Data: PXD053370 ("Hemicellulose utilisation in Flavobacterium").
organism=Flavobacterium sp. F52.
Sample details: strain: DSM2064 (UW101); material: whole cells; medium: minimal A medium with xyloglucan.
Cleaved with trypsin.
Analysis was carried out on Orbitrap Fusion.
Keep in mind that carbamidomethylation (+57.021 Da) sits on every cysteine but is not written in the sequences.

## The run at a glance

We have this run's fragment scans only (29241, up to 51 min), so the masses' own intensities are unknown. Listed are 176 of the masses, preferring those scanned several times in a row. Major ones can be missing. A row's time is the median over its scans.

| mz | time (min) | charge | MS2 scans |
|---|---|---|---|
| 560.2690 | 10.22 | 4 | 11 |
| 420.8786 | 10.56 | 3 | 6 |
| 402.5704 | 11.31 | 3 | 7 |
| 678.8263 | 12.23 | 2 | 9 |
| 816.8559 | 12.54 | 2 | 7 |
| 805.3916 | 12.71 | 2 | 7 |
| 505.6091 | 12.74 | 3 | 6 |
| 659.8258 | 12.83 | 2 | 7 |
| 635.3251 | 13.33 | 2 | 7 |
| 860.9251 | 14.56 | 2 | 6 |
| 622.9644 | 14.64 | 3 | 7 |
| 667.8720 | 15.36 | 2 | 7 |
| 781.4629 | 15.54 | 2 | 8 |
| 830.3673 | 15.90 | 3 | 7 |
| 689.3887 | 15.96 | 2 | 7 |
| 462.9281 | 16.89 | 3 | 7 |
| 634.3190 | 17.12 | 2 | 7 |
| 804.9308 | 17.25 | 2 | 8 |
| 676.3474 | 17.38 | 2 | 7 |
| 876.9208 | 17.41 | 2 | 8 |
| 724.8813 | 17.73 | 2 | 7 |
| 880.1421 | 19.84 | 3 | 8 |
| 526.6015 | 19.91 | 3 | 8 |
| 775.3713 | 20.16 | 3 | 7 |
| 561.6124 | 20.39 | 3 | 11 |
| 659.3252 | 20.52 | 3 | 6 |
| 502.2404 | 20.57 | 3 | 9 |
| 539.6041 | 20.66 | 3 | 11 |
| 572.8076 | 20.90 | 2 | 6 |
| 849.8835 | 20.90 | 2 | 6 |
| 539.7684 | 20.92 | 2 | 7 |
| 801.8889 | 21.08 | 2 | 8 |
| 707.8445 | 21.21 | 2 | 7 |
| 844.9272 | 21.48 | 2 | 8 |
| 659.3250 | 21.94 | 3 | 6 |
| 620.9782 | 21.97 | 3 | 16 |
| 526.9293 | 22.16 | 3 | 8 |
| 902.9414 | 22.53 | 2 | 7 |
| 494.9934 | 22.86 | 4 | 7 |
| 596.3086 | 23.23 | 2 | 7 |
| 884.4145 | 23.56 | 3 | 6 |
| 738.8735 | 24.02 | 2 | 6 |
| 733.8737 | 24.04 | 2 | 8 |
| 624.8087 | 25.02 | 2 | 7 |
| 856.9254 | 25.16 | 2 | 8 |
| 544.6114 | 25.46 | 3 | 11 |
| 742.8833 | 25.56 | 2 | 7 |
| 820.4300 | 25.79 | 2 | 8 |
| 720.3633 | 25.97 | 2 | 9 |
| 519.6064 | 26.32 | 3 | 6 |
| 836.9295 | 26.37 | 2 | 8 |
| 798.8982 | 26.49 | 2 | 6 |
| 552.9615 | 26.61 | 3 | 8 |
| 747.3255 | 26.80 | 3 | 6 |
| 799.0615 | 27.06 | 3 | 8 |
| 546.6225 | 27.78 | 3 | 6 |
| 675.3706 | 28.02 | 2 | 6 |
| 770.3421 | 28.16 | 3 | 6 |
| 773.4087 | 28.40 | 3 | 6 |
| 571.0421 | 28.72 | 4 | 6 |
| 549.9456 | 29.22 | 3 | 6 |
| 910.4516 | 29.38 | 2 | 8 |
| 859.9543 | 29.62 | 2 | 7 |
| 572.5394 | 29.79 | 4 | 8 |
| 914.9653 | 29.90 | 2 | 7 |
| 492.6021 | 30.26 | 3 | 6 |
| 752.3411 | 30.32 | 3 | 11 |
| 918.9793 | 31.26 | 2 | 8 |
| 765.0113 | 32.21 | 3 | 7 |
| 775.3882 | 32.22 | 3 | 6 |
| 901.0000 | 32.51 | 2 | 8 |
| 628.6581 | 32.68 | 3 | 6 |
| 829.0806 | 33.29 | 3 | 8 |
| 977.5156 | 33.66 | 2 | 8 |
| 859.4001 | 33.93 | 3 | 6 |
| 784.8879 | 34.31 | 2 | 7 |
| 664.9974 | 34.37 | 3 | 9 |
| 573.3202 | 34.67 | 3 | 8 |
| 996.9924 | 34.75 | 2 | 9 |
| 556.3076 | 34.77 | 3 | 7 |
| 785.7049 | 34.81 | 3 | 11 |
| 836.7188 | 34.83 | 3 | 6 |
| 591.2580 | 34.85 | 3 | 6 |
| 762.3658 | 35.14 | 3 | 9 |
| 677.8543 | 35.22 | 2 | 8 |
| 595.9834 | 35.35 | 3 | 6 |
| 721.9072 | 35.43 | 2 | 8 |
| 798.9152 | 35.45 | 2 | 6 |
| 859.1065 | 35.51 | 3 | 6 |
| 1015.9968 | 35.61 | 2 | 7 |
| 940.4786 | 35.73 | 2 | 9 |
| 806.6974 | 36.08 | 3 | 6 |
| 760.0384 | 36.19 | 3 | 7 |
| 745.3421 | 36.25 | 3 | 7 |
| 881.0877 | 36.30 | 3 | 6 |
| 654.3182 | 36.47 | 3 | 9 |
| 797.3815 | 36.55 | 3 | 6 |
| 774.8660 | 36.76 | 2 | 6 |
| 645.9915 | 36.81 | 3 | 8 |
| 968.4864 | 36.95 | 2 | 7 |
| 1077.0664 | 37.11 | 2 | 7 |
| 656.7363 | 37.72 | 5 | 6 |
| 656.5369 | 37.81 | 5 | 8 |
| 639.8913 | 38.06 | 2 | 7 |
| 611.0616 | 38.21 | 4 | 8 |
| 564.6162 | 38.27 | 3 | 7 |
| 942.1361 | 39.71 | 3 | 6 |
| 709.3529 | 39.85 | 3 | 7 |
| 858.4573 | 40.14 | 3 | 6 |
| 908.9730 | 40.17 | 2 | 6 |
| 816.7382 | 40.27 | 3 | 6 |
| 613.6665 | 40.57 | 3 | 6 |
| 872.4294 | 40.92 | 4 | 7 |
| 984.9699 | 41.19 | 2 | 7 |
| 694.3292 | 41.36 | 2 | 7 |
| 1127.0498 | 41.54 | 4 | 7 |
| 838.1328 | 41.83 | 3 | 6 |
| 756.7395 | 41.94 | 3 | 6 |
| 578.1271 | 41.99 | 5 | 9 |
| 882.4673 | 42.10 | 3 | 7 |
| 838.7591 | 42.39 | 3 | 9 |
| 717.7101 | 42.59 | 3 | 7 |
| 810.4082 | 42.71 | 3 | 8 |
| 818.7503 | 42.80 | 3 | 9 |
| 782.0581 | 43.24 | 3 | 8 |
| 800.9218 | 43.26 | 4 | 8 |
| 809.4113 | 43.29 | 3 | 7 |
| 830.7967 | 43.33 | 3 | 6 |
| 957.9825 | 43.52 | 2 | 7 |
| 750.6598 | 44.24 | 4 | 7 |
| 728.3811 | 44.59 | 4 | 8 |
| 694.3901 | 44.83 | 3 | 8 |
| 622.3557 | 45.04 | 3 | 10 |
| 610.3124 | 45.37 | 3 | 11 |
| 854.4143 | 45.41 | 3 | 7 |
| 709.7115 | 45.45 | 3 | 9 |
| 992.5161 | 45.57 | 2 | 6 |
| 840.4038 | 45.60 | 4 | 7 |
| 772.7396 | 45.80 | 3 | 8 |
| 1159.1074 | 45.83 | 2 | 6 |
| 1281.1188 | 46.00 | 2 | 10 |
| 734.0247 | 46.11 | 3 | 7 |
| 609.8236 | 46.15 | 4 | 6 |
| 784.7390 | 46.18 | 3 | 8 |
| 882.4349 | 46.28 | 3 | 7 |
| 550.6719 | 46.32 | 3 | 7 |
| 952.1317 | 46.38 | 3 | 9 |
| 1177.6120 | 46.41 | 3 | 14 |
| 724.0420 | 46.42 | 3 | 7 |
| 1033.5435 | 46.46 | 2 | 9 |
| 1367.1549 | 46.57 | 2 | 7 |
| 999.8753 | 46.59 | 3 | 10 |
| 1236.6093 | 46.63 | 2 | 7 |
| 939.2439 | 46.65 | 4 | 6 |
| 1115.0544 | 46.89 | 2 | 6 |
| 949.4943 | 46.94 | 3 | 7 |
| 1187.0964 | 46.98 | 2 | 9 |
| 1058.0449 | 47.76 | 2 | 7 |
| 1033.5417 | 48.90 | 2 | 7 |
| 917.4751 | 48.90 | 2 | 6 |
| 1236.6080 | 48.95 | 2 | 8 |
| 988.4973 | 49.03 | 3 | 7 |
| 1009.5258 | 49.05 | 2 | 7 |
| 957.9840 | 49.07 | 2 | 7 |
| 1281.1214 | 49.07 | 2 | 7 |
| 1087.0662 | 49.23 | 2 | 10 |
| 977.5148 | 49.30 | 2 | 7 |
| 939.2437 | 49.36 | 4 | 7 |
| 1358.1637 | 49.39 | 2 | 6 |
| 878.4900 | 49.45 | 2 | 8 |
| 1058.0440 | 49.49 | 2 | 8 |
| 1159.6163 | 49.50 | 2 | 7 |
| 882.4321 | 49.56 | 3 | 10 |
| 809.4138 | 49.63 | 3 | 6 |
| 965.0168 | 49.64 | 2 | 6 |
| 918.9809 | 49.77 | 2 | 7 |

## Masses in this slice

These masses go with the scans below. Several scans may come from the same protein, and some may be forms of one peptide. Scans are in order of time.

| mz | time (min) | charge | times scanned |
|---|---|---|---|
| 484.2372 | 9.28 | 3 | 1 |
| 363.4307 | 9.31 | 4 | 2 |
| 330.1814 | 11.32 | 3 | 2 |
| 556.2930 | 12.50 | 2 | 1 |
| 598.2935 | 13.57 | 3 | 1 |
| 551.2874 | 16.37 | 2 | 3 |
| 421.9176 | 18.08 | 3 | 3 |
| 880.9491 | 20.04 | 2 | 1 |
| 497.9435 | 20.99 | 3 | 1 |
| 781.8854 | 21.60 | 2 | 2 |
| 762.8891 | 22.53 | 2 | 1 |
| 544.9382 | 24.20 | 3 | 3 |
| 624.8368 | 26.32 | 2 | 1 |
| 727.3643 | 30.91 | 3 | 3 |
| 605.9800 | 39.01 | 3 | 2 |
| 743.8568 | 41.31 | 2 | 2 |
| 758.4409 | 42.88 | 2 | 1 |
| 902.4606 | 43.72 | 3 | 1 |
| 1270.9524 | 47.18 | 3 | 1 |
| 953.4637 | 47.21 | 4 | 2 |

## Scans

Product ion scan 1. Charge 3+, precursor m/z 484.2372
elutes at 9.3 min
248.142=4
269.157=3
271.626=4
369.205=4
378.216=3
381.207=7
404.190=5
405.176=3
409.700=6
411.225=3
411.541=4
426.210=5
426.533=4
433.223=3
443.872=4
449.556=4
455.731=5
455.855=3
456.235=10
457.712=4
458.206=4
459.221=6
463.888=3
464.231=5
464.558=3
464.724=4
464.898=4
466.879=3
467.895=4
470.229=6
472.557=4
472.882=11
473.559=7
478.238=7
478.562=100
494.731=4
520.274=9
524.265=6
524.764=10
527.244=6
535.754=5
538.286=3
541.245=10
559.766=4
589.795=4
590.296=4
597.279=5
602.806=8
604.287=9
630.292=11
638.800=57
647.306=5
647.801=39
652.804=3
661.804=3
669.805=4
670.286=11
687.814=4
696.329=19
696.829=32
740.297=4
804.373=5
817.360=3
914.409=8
Matched peaks: 404.190 = y3 | 541.245 = y4 | 670.286 = y5 | 817.360 = y6 | 914.409 = y7 | 457.712 = y7(2+) | 535.754 = y8(2+) | 604.287 = y9(2+) | 647.801 = y10(2+) | 269.157 = b4(2+) | 455.731 = b7(2+) | 524.265 = b8(2+) | 638.800 = b10(2+) | 527.244 = y8-NH3(2+) | 520.274 = b4-NH3 | 630.292 = b10-NH3(2+) | 478.238 = prec-H2O(3+) | 478.562 = prec-NH3(3+) | 538.286 = int(HRPF) | 740.297 = int(PFEHND)
Best hit: RSHRPFEHNDR
Est. probability: 0.99
Other contenders: none close

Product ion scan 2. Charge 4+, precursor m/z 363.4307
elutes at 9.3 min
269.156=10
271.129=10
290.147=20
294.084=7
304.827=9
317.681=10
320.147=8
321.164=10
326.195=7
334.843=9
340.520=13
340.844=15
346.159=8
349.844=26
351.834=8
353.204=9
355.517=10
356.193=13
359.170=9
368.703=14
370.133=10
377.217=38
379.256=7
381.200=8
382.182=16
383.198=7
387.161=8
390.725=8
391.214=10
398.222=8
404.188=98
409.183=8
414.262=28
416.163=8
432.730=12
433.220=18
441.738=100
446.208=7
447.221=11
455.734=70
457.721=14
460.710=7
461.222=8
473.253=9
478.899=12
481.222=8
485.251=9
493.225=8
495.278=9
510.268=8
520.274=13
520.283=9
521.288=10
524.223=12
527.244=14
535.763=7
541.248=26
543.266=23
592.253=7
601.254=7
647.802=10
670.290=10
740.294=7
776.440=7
Same neutral mass as scan 1, in a different charge state and at about the same time. Shared peaks include scan 1's b4(2+), b7(2+), y3, y4, y5, y8(2+) and y10(2+).
Matched peaks: 290.147 = y2 | 404.188 = y3 | 541.248 = y4 | 271.129 = y4(2+) | 670.290 = y5 | 409.183 = y6(2+) | 535.763 = y8(2+) | 647.802 = y10(2+) | 381.200 = b3 | 269.156 = b4(2+) | 317.681 = b5(2+) | 391.214 = b6(2+) | 455.734 = b7(2+) | 349.844 = b8(3+) | 387.161 = y3-NH3 | 524.223 = y4-NH3 | 527.244 = y8-NH3(2+) | 520.274 = b4-NH3 | 447.221 = b7-NH3(2+) | 353.204 = a3 | 359.170 = prec-NH3(4+)
Best hit: RSHRPFEHNDR
Est. probability: 0.99
Other contenders: none close

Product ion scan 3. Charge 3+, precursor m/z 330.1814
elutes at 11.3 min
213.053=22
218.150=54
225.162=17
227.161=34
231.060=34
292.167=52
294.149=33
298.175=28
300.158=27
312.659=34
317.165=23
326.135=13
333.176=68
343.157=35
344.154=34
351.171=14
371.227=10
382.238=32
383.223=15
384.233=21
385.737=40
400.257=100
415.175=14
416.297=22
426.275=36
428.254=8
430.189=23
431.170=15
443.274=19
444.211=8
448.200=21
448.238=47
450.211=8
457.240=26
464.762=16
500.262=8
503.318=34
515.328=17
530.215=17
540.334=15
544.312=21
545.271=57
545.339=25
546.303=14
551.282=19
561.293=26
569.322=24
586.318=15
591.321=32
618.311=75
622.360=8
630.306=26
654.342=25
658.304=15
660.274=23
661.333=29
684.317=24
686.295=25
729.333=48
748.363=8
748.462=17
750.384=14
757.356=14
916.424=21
Matched peaks: 218.150 = y2 | 333.176 = y3 | 448.200 = y4 | 561.293 = y5 | 618.311 = y6 | 371.227 = b3 | 428.254 = b4 | 430.189 = y4-H2O | 431.170 = y4-NH3 | 729.333 = y7-H2O | 225.162 = b2-NH3 | 400.257 = a4 | 300.158 = int(EGI)
Best hit: IKEGIDDAK
Est. probability: 0.99
Other contenders: none close

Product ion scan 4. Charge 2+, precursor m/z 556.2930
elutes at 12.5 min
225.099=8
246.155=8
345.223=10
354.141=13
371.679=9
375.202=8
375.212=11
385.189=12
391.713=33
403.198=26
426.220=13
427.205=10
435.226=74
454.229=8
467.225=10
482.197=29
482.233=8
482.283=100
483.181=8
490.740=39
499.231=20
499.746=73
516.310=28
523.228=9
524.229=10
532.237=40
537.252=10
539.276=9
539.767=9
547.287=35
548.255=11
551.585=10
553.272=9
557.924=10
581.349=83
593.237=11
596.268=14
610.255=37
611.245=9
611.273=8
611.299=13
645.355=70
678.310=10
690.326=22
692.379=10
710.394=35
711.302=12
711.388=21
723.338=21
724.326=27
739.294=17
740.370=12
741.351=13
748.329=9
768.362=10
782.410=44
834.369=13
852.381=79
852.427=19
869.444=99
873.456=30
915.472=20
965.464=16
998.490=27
Matched peaks: 516.310 = y4 | 645.355 = y5 | 782.410 = y6 | 391.713 = y6(2+) | 869.444 = y7 | 435.226 = y7(2+) | 998.490 = y8 | 499.746 = y8(2+) | 467.225 = b4 | 596.268 = b5 | 724.326 = b6 | 852.381 = b7 | 965.464 = b8 | 852.427 = y7-NH3 | 426.220 = y7-H2O(2+) | 490.740 = y8-H2O(2+) | 834.369 = b7-H2O | 547.287 = prec-H2O(2+) | 225.099 = int(SH) | 354.141 = int(ESH) | 482.197 = int(SHEQ) | 483.181 = int(ESHE) | 523.228 = int(HEQQ)
Best hit: IESHEQQIK
Est. probability: 0.99
Other contenders: none close

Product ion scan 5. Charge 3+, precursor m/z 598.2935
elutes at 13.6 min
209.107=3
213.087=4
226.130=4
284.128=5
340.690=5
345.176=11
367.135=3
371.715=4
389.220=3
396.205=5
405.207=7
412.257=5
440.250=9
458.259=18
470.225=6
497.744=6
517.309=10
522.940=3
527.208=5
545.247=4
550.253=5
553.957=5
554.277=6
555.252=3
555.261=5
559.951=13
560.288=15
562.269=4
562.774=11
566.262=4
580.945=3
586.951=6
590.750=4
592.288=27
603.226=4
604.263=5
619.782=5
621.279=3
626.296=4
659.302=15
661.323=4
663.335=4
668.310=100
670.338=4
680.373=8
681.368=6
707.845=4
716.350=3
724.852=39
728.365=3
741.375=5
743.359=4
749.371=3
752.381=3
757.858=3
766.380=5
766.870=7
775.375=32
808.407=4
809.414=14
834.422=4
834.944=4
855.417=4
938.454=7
Matched peaks: 517.309 = y4 | 680.373 = y5 | 340.690 = y5(2+) | 809.414 = y6 | 405.207 = y6(2+) | 938.454 = y7 | 562.269 = y9(2+) | 619.782 = y10(2+) | 668.310 = y11(2+) | 724.852 = y12(2+) | 775.375 = y13(2+) | 559.951 = y14(3+) | 345.176 = b3 | 458.259 = b4 | 670.338 = b6 | 741.375 = b7 | 855.417 = b8 | 766.870 = b13(2+) | 396.205 = y6-H2O(2+) | 659.302 = y11-H2O(2+) | 766.380 = y13-H2O(2+) | 440.250 = b4-H2O | 757.858 = b13-H2O(2+) | 592.288 = prec-H2O(3+) | 213.087 = int(PD) | 527.208 = int(PDANE) | 550.253 = int(EEYK) | 560.288 = y14(3+)+i
Best hit: DKTLPDANEEYKQNK
Est. probability: 0.99
Other contenders: none close

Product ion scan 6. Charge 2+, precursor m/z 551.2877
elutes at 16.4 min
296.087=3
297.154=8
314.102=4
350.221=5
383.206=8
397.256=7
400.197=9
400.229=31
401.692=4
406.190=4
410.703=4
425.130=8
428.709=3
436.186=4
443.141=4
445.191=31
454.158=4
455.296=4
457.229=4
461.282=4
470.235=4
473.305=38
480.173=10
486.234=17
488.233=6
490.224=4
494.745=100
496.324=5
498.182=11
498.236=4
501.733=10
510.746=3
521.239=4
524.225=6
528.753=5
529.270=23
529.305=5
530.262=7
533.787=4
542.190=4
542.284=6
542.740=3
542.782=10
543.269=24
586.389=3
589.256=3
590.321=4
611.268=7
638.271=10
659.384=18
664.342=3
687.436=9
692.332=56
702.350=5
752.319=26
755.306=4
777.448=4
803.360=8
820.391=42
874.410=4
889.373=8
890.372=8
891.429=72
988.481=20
Matched peaks: 400.229 = y3 | 529.270 = y4 | 692.332 = y5 | 820.391 = y6 | 410.703 = y6(2+) | 891.429 = y7 | 988.481 = y8 | 494.745 = y8(2+) | 702.350 = b6 | 383.206 = y3-NH3 | 803.360 = y6-NH3 | 401.692 = y6-H2O(2+) | 874.410 = y7-NH3 | 486.234 = y8-NH3(2+) | 542.284 = prec-H2O(2+) | 297.154 = int(PAQ) | 589.256 = int(PAQYE)
Best hit: LPAQYEPQR
Est. probability: 0.99
Other contenders: none close
Source protein: Ring-cleaving dioxygenase MhqO (mhqO, A0AAC9D5D4, Flavobacterium anhuiense)

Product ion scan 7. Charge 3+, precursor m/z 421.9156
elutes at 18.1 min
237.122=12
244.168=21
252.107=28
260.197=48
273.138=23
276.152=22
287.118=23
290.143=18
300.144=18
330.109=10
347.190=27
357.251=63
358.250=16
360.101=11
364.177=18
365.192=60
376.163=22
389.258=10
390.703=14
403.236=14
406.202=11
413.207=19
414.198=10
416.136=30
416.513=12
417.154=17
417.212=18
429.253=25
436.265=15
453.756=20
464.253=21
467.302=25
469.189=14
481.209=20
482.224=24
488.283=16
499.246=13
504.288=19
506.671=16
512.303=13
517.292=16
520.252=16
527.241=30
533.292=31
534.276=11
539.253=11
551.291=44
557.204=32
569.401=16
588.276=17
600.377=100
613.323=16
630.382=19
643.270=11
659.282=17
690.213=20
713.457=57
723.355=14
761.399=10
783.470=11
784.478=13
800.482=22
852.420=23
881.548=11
Matched peaks: 260.197 = y2 | 357.251 = y3 | 600.377 = y5 | 713.457 = y6 | 800.482 = y7 | 252.107 = b2 | 365.192 = b3 | 464.253 = b4 | 551.291 = b5 | 276.152 = b5(2+) | 783.470 = y7-NH3 | 881.548 = y8-H2O | 533.292 = b5-H2O | 534.276 = b5-NH3 | 761.399 = b7-H2O | 436.265 = a4
Best hit: HNIVSLDKPLK
Est. probability: 0.99
Other contenders: none close

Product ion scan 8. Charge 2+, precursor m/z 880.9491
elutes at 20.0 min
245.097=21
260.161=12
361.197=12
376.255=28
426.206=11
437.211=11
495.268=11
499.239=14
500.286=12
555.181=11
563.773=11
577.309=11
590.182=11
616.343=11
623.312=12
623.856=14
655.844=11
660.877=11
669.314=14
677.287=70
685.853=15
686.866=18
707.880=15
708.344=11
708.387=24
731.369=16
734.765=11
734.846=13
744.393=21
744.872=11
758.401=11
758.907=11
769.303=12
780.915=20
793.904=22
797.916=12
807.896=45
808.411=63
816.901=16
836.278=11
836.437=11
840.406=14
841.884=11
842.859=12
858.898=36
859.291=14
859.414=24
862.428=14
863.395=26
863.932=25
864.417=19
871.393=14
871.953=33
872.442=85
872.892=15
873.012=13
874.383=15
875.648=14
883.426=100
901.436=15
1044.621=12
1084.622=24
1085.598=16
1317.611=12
Matched peaks: 376.255 = y3 | 1084.622 = y9 | 707.880 = y12(2+) | 758.401 = y13(2+) | 677.287 = b6 | 807.896 = b14(2+) | 655.844 = y11-NH3(2+) | 734.846 = b13-H2O(2+) | 871.953 = prec-H2O(2+) | 872.442 = prec-NH3(2+) | 495.268 = int(PLHF) | 708.387 = y12(2+)+i | 758.907 = y13(2+)+i
Best hit: NMTSKDPLHFVDTKK
Est. probability: 0.90
Other contenders: none close
Source protein: Acetyl-coenzyme A carboxylase carboxyl transferase subunit beta (accD, A0AAC9CY31, Flavobacterium anhuiense)

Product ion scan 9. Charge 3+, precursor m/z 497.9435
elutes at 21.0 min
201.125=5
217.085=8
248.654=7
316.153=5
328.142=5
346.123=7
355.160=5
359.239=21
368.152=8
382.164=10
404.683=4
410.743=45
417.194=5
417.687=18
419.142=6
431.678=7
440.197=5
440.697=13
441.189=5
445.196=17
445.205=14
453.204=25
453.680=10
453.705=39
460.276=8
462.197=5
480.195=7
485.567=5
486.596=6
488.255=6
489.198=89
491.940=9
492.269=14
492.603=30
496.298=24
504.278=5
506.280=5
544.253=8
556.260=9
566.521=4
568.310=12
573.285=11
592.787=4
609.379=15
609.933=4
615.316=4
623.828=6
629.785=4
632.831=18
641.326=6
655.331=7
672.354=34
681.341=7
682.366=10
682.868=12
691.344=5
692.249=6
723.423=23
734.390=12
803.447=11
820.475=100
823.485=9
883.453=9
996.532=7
Matched peaks: 359.239 = y3 | 496.298 = y4 | 248.654 = y4(2+) | 609.379 = y5 | 723.423 = y6 | 820.475 = y7 | 410.743 = y7(2+) | 460.276 = y8(2+) | 568.310 = y10(2+) | 632.831 = y11(2+) | 682.366 = y12(2+) | 573.285 = b5 | 672.354 = b6 | 883.453 = b8 | 996.532 = b9 | 803.447 = y7-NH3 | 623.828 = y11-H2O(2+) | 556.260 = b5-NH3 | 655.331 = b6-NH3 | 491.940 = prec-H2O(3+) | 492.269 = prec-NH3(3+) | 346.123 = int(ESE) | 682.868 = y12(2+)+i
Best hit: KVESEVPNLHALR
Est. probability: 0.99
Other contenders: none close
Source protein: Two-component system, OmpR family, sensor histidine kinase KdpD (SAMN02927916_4416, A0ABY0M3E0, Flavobacterium anhuiense)

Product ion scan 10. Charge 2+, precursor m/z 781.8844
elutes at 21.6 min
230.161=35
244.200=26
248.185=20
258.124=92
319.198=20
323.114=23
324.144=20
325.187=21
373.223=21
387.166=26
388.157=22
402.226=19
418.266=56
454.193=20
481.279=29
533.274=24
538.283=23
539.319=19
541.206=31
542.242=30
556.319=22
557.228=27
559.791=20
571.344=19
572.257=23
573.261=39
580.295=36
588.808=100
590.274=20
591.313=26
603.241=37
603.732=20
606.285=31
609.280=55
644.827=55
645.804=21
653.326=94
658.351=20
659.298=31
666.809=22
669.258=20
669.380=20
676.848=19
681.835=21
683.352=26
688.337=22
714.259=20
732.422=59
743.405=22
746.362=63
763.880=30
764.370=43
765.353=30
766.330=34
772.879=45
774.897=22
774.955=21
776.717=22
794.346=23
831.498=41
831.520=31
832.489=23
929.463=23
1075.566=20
Matched peaks: 319.198 = y3 | 418.266 = y4 | 732.422 = y7 | 831.498 = y8 | 1075.566 = y10 | 538.283 = y10(2+) | 588.808 = y11(2+) | 653.326 = y12(2+) | 746.362 = y13(2+) | 258.124 = b2 | 387.166 = b3 | 603.241 = b5 | 573.261 = b10(2+) | 580.295 = y11-NH3(2+) | 644.827 = y12-NH3(2+) | 714.259 = b6-H2O | 772.879 = prec-H2O(2+)
Best hit: AWETDEVKADVATK
Est. probability: 0.99
Other contenders: none close
Source protein: Ring-cleaving dioxygenase MhqO (mhqO, A0AAC9D5D4, Flavobacterium anhuiense)

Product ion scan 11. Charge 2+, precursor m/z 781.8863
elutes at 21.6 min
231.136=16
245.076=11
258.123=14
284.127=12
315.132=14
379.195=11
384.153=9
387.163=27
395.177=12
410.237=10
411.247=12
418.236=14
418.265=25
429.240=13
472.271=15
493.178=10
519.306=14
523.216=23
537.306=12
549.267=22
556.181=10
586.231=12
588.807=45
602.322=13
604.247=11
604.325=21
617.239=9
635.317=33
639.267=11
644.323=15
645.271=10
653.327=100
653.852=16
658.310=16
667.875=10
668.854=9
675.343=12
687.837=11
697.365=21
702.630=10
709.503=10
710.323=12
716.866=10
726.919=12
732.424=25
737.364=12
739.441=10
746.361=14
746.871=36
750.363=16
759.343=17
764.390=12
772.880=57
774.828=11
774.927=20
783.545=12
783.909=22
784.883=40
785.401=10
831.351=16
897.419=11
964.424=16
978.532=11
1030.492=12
Same precursor as scan 10 and at about the same time. Recurring here: scan 10's b2, b3, y4, y7, y11(2+), y12(2+) and y13(2+).
Matched peaks: 418.265 = y4 | 604.325 = y6 | 732.424 = y7 | 588.807 = y11(2+) | 653.327 = y12(2+) | 746.361 = y13(2+) | 258.123 = b2 | 387.163 = b3 | 831.351 = b7 | 658.310 = b12(2+) | 231.136 = y2-NH3 | 644.323 = y12-H2O(2+) | 737.364 = y13-H2O(2+) | 772.880 = prec-H2O(2+)
Best hit: AWETDEVKADVATK
Est. probability: 0.99
Other contenders: none close
Source protein: Ring-cleaving dioxygenase MhqO (mhqO, A0AAC9D5D4, Flavobacterium anhuiense)

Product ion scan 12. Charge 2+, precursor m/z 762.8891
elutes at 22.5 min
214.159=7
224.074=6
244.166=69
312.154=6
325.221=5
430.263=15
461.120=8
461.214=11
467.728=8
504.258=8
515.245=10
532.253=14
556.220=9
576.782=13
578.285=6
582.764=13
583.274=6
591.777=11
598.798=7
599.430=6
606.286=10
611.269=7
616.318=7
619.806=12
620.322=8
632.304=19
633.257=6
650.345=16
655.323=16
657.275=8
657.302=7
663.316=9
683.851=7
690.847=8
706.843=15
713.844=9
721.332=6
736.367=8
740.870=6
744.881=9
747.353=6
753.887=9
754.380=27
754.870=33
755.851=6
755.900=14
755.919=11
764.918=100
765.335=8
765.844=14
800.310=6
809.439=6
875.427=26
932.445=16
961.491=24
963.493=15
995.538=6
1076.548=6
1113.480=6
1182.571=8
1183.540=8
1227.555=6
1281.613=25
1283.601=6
Matched peaks: 244.166 = y2 | 430.263 = y4 | 650.345 = y6 | 461.214 = b5 | 532.253 = b6 | 875.427 = b9 | 932.445 = b10 | 591.777 = b12(2+) | 1281.613 = b13 | 325.221 = y3-H2O | 582.764 = b12-H2O(2+) | 632.304 = b13-H2O(2+) | 504.258 = a6 | 753.887 = prec-H2O(2+) | 754.380 = prec-NH3(2+)
Best hit: KGSGMATEIGYSVPK
Est. probability: 0.99
Other contenders: none close
Source protein: Ring-cleaving dioxygenase MhqO (mhqO, A0AAC9D5D4, Flavobacterium anhuiense)

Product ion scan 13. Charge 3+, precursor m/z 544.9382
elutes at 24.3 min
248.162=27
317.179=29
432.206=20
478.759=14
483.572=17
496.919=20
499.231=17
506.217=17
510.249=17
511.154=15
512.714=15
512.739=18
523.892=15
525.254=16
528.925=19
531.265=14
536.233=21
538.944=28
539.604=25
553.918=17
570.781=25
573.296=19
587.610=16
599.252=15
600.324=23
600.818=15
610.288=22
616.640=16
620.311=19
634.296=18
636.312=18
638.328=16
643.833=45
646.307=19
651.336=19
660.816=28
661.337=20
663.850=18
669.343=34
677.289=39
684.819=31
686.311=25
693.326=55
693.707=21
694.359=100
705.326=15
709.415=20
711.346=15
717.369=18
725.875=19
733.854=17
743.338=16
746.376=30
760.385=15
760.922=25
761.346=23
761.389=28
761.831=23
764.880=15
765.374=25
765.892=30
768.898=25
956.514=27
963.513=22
Against scan 8, the neutral mass is about 128.09 Da lighter. The peaks in common include scan 8's b6. Shifted by that mass, divided by the ion's charge: that scan's y3 to 248.162 (y2 here), y9 to 956.514 (y8 here), y12(2+) to 643.833 (y11(2+) here), y13(2+) to 694.359 (y12(2+) here).
Matched peaks: 248.162 = y2 | 746.376 = y6 | 956.514 = y8 | 478.759 = y8(2+) | 600.324 = y10(2+) | 643.833 = y11(2+) | 694.359 = y12(2+) | 677.289 = b6 | 512.739 = b9(2+) | 693.326 = b12(2+) | 684.819 = b12-NH3(2+) | 317.179 = int(TSK) | 432.206 = int(TSKD)
Best hit: NMTSKDPLHFVDTK
Est. probability: 0.99
Other contenders: none close
Source protein: Acetyl-coenzyme A carboxylase carboxyl transferase subunit beta (accD, A0AAC9CY31, Flavobacterium anhuiense)

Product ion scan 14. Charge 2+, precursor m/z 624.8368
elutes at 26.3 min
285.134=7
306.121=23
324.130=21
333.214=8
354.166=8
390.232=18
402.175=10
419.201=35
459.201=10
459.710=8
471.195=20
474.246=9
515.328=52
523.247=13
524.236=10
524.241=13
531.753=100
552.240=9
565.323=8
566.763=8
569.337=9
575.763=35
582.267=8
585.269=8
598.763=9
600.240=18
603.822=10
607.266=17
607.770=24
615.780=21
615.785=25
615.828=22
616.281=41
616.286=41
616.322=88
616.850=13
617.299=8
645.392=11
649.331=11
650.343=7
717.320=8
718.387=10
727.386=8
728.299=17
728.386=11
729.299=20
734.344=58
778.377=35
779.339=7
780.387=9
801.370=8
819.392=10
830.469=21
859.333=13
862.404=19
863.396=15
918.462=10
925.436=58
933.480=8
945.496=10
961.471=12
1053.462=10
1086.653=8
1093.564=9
Matched peaks: 515.328 = y4 | 830.469 = y7 | 945.496 = y8 | 419.201 = b3 | 734.344 = b6 | 862.404 = b7 | 961.471 = b8 | 402.175 = b3-NH3 | 717.320 = b6-NH3 | 933.480 = a8 | 615.828 = prec-H2O(2+) | 616.322 = prec-NH3(2+)
Best hit: RFDISDQVIR
Est. probability: 0.70
Other contenders: RFDISDQVLR - 0.30
Source protein: Periplasmic chaperone for outer membrane proteins Skp (SAMN02927916_0203, A0ABY0M586, Flavobacterium anhuiense)

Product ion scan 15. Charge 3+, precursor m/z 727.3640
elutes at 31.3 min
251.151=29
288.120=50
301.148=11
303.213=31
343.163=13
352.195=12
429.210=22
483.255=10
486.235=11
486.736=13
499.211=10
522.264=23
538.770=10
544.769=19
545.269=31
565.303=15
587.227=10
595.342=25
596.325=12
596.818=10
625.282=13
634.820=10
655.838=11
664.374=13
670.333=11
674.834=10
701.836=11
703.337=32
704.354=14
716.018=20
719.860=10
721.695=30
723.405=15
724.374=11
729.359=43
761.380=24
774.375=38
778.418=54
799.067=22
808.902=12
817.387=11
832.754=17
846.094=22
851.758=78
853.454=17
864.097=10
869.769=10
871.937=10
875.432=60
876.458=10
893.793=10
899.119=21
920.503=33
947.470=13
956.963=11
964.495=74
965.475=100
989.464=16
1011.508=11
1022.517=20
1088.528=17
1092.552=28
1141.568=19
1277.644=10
Matched peaks: 303.213 = y2 | 565.303 = y4 | 664.374 = y5 | 778.418 = y6 | 964.495 = y7 | 1092.552 = y8 | 596.325 = y9(2+) | 965.475 = y16(2+) | 251.151 = b2 | 352.195 = b3 | 703.337 = b6 | 774.375 = b7 | 875.432 = b8 | 989.464 = b9 | 1088.528 = b10 | 544.769 = b10(2+) | 701.836 = b12(2+) | 761.380 = y6-NH3 | 947.470 = y7-NH3 | 956.963 = y16-NH3(2+) | 522.264 = b5-H2O | 343.163 = b6-H2O(2+) | 429.210 = b8-H2O(2+) | 486.235 = b9-H2O(2+) | 721.695 = prec-NH3(3+) | 486.736 = b9-H2O(2+)+i
Best hit: HLTSTYATNVQWNVFDKR
Est. probability: 0.99
Other contenders: none close

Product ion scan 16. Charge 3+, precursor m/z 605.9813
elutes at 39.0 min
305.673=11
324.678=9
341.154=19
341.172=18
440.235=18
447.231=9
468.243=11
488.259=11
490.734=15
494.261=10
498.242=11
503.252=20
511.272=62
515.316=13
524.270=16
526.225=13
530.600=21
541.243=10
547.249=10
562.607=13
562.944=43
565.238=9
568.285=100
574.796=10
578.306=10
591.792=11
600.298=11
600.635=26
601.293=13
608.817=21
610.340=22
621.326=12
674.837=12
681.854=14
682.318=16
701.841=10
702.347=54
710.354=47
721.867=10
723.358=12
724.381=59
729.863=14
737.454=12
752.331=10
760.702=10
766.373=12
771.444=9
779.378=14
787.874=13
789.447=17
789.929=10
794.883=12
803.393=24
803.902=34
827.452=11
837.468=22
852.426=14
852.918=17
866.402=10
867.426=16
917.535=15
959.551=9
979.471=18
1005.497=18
Matched peaks: 440.235 = y3 | 511.272 = y4 | 610.340 = y5 | 305.673 = y5(2+) | 724.381 = y6 | 837.468 = y7 | 681.854 = y11(2+) | 710.354 = y12(2+) | 803.393 = y13(2+) | 568.285 = y14(3+) | 702.347 = b6 | 979.471 = b8 | 701.841 = y12-NH3(2+) | 794.883 = y13-NH3(2+) | 600.298 = prec-NH3(3+) | 526.225 = int(FTYN) | 803.902 = y13(2+)+i
Best hit: LPWGFTYNLNVAHQR
Est. probability: 0.99
Other contenders: none close

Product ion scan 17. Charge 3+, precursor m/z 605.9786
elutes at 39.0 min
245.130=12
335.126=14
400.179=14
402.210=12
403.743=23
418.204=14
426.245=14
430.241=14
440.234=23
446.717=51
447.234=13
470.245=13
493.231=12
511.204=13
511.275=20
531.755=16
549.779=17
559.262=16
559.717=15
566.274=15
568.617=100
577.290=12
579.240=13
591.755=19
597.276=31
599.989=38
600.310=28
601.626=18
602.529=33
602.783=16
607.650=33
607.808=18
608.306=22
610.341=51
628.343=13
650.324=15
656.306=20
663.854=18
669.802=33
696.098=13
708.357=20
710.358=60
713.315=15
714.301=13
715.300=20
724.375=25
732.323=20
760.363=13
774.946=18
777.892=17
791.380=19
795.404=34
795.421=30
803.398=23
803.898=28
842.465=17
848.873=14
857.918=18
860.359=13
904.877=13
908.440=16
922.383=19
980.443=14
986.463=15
The same precursor as scan 16 and at about the same time. The peaks in common include that scan's y3, y4, y5, y6, y12(2+) and y13(2+).
Matched peaks: 440.234 = y3 | 511.275 = y4 | 610.341 = y5 | 724.375 = y6 | 608.306 = y10(2+) | 710.358 = y12(2+) | 803.398 = y13(2+) | 600.310 = prec-NH3(3+) | 803.898 = y13(2+)+i
Best hit: LPWGFTYNLNVAHQR
Est. probability: 0.99
Other contenders: none close

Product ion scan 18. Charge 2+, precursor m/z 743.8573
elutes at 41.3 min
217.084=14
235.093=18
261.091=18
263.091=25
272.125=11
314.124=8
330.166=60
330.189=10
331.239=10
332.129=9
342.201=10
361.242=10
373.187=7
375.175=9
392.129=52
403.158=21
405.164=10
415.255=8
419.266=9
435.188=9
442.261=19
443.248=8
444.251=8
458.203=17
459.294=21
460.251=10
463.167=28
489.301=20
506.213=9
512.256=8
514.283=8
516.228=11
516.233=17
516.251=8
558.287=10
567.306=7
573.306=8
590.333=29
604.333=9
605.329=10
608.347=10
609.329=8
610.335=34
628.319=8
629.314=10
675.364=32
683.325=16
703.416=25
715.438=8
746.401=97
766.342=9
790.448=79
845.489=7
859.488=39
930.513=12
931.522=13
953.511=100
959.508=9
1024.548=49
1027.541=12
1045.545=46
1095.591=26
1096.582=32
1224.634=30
Matched peaks: 331.239 = y3 | 459.294 = y4 | 590.333 = y5 | 703.416 = y6 | 790.448 = y7 | 953.511 = y8 | 1024.548 = y9 | 1095.591 = y10 | 1224.634 = y11 | 263.091 = b2 | 392.129 = b3 | 463.167 = b4 | 442.261 = y4-NH3 | 573.306 = y5-NH3 | 235.093 = a2 | 272.125 = int(EAA) | 332.129 = int(MEA) | 373.187 = int(LMQ) | 435.188 = int(EAAY)
Best hit: MMEAAYSLMQLAK
Est. probability: 0.99
Other contenders: none close
Source protein: Acetyl-coenzyme A carboxylase carboxyl transferase subunit beta (accD, A0AAC9CY31, Flavobacterium anhuiense)
Looks chimeric with: SELIDAIAADAGITK/2 at m/z 744.40, with 330.166 = b3 | 361.242 = y3 | 443.248 = b4 | 489.301 = y5 | 604.333 = y6 | 629.314 = b6 | 675.364 = y7 | 746.401 = y8 | 859.488 = y9 | 1045.545 = y11

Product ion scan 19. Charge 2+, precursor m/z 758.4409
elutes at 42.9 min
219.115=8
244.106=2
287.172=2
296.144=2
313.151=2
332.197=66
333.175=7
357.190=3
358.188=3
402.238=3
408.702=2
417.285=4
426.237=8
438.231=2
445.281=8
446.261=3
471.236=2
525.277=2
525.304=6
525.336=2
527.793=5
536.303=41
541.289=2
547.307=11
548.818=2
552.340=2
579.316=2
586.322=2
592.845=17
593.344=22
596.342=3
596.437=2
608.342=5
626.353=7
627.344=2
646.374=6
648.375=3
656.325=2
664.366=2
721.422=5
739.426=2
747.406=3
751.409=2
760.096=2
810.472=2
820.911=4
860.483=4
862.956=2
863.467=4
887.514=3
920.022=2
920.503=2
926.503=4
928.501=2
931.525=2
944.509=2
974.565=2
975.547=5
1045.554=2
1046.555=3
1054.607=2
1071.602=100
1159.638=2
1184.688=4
Matched peaks: 333.175 = y3 | 446.261 = y4 | 547.307 = y5 | 646.374 = y6 | 887.514 = y8 | 1071.602 = y10 | 536.303 = y10(2+) | 1184.688 = y11 | 592.845 = y11(2+) | 219.115 = b2 | 332.197 = b3 | 445.281 = b4 | 527.793 = y10-NH3(2+) | 417.285 = a4 | 313.151 = int(PSQ) | 426.237 = int(LPSQ) | 525.304 = int(PSQLV) | 626.353 = int(PSQLVT) | 593.344 = y11(2+)+i
Best hit: AFLLPSQLVTIADK
Est. probability: 0.99
Other contenders: none close

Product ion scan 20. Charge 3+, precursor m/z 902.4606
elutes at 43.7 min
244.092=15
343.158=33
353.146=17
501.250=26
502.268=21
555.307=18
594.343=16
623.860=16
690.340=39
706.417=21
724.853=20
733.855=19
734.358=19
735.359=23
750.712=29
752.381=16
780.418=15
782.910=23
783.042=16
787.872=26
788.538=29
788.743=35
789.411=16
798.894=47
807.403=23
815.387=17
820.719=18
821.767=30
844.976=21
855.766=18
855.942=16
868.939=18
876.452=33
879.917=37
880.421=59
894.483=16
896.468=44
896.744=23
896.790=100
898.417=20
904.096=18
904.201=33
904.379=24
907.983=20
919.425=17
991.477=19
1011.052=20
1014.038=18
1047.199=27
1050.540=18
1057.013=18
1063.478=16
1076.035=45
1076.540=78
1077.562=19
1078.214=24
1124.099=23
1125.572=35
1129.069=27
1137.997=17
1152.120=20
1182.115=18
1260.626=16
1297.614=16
Matched peaks: 706.417 = y6 | 782.910 = y14(2+) | 1076.035 = y19(2+) | 1125.572 = y20(2+) | 1182.115 = y21(2+) | 244.092 = b2 | 343.158 = b3 | 555.307 = b5 | 690.340 = b12(2+) | 733.855 = b13(2+) | 815.387 = b14(2+) | 879.917 = b15(2+) | 1057.013 = b19(2+) | 752.381 = b7-NH3 | 724.853 = b13-H2O(2+) | 991.477 = b18-H2O(2+) | 896.468 = prec-H2O(3+) | 896.790 = prec-NH3(3+) | 734.358 = b13(2+)+i | 880.421 = b15(2+)+i | 1076.540 = y19(2+)+i
Best hit: ENVIVDVDKETHSYEGALISAFLR
Est. probability: 0.90
Other contenders: none close

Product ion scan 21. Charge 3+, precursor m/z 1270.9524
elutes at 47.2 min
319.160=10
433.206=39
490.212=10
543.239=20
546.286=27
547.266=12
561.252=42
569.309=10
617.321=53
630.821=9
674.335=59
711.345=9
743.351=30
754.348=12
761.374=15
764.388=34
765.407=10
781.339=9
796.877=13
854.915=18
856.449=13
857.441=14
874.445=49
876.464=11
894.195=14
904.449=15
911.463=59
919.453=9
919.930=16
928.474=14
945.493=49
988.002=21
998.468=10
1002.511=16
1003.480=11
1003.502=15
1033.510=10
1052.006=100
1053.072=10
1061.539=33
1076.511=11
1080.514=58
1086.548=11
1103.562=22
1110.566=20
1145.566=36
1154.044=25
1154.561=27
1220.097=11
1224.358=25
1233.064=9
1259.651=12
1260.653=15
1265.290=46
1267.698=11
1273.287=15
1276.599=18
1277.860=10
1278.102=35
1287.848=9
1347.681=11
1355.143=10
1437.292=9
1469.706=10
Matched peaks: 319.160 = y3 | 433.206 = y4 | 546.286 = y5 | 617.321 = y6 | 764.388 = y7 | 911.463 = y8 | 1145.566 = y10 | 919.453 = y16(2+) | 1003.480 = y18(2+) | 1052.006 = y19(2+) | 1080.514 = y20(2+) | 1154.044 = y21(2+) | 1233.064 = y23(2+) | 1276.599 = y24(2+) | 490.212 = b5 | 561.252 = b6 | 674.335 = b7 | 761.374 = b8 | 874.445 = b9 | 945.493 = b10 | 1002.511 = b11 | 1103.562 = b12 | 1259.651 = b14 | 543.239 = b6-H2O | 743.351 = b8-H2O | 856.449 = b9-H2O | 1265.290 = prec-NH3(3+) | 1260.653 = b14+i
Best hit: ISSSDALSLAGTGVSGTFGPPAFVSETEAYFFALNDGK
Est. probability: 0.99
Other contenders: none close

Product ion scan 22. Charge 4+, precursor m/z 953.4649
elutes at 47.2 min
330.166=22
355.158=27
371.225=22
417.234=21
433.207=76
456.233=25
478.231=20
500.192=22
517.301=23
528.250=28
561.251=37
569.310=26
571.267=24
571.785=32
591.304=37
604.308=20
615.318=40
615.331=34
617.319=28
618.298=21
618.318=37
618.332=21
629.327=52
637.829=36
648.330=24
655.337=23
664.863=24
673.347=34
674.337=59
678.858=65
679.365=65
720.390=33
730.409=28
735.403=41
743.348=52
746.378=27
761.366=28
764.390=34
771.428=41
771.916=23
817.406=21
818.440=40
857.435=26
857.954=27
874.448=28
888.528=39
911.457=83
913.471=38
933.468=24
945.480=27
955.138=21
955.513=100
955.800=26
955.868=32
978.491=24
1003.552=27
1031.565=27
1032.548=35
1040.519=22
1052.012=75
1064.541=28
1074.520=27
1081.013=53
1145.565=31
Same neutral mass as scan 21, in a different charge state and at about the same time. Shared peaks include that scan's b9, b10, y4, y6, y7, y8, y10 and y19(2+).
Matched peaks: 433.207 = y4 | 617.319 = y6 | 764.390 = y7 | 911.457 = y8 | 456.233 = y8(2+) | 1074.520 = y9 | 1145.565 = y10 | 1052.012 = y19(2+) | 561.251 = b6 | 674.337 = b7 | 761.366 = b8 | 874.448 = b9 | 945.480 = b10 | 746.378 = y7-H2O | 743.348 = b8-H2O
Best hit: ISSSDALSLAGTGVSGTFGPPAFVSETEAYFFALNDGK
Est. probability: 0.90
Other contenders: none close

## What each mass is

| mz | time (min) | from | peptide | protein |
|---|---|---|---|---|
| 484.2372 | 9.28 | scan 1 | RSHRPFEHNDR | - |
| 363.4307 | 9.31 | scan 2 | RSHRPFEHNDR | - |
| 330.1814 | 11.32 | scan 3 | IKEGIDDAK | - |
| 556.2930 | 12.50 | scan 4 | IESHEQQIK | - |
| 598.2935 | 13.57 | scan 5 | DKTLPDANEEYKQNK | - |
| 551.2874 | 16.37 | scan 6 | LPAQYEPQR | mhqO |
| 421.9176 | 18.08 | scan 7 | HNIVSLDKPLK | - |
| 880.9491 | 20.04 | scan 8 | NMTSKDPLHFVDTKK | accD |
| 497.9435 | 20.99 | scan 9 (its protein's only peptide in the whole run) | KVESEVPNLHALR | Two-component system, OmpR family, sensor histidine kinase KdpD (A0ABY0M3E0) (rests on one peptide) |
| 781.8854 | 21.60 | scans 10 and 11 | AWETDEVKADVATK | mhqO |
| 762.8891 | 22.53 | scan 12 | KGSGMATEIGYSVPK | mhqO |
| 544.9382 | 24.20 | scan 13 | NMTSKDPLHFVDTK | accD |
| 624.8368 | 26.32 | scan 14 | RFDISDQVIR (I or L uncertain) | Periplasmic chaperone for outer membrane proteins Skp (A0ABY0M586) |
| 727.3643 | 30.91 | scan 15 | HLTSTYATNVQWNVFDKR | - |
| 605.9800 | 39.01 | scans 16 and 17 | LPWGFTYNLNVAHQR | - |
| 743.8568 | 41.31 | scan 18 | MMEAAYSLMQLAK | accD |
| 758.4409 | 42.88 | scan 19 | AFLLPSQLVTIADK | - |
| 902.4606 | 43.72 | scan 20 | ENVIVDVDKETHSYEGALISAFLR | - |
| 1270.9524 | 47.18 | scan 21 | ISSSDALSLAGTGVSGTFGPPAFVSETEAYFFALNDGK | - |
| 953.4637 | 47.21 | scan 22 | ISSSDALSLAGTGVSGTFGPPAFVSETEAYFFALNDGK | - |

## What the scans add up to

- Scans 6, 10, 11 and 12: 3 peptides of Ring-cleaving dioxygenase MhqO (mhqO, A0AAC9D5D4, Flavobacterium anhuiense). These scans cover residues 75-89, 141-154 and 293-301 of its 312 residues.
- Scans 8, 13 and 18: 3 peptides of Acetyl-coenzyme A carboxylase carboxyl transferase subunit beta (accD, A0AAC9CY31, Flavobacterium anhuiense). These scans cover residues 77-91 and 168-180 of its 285 residues.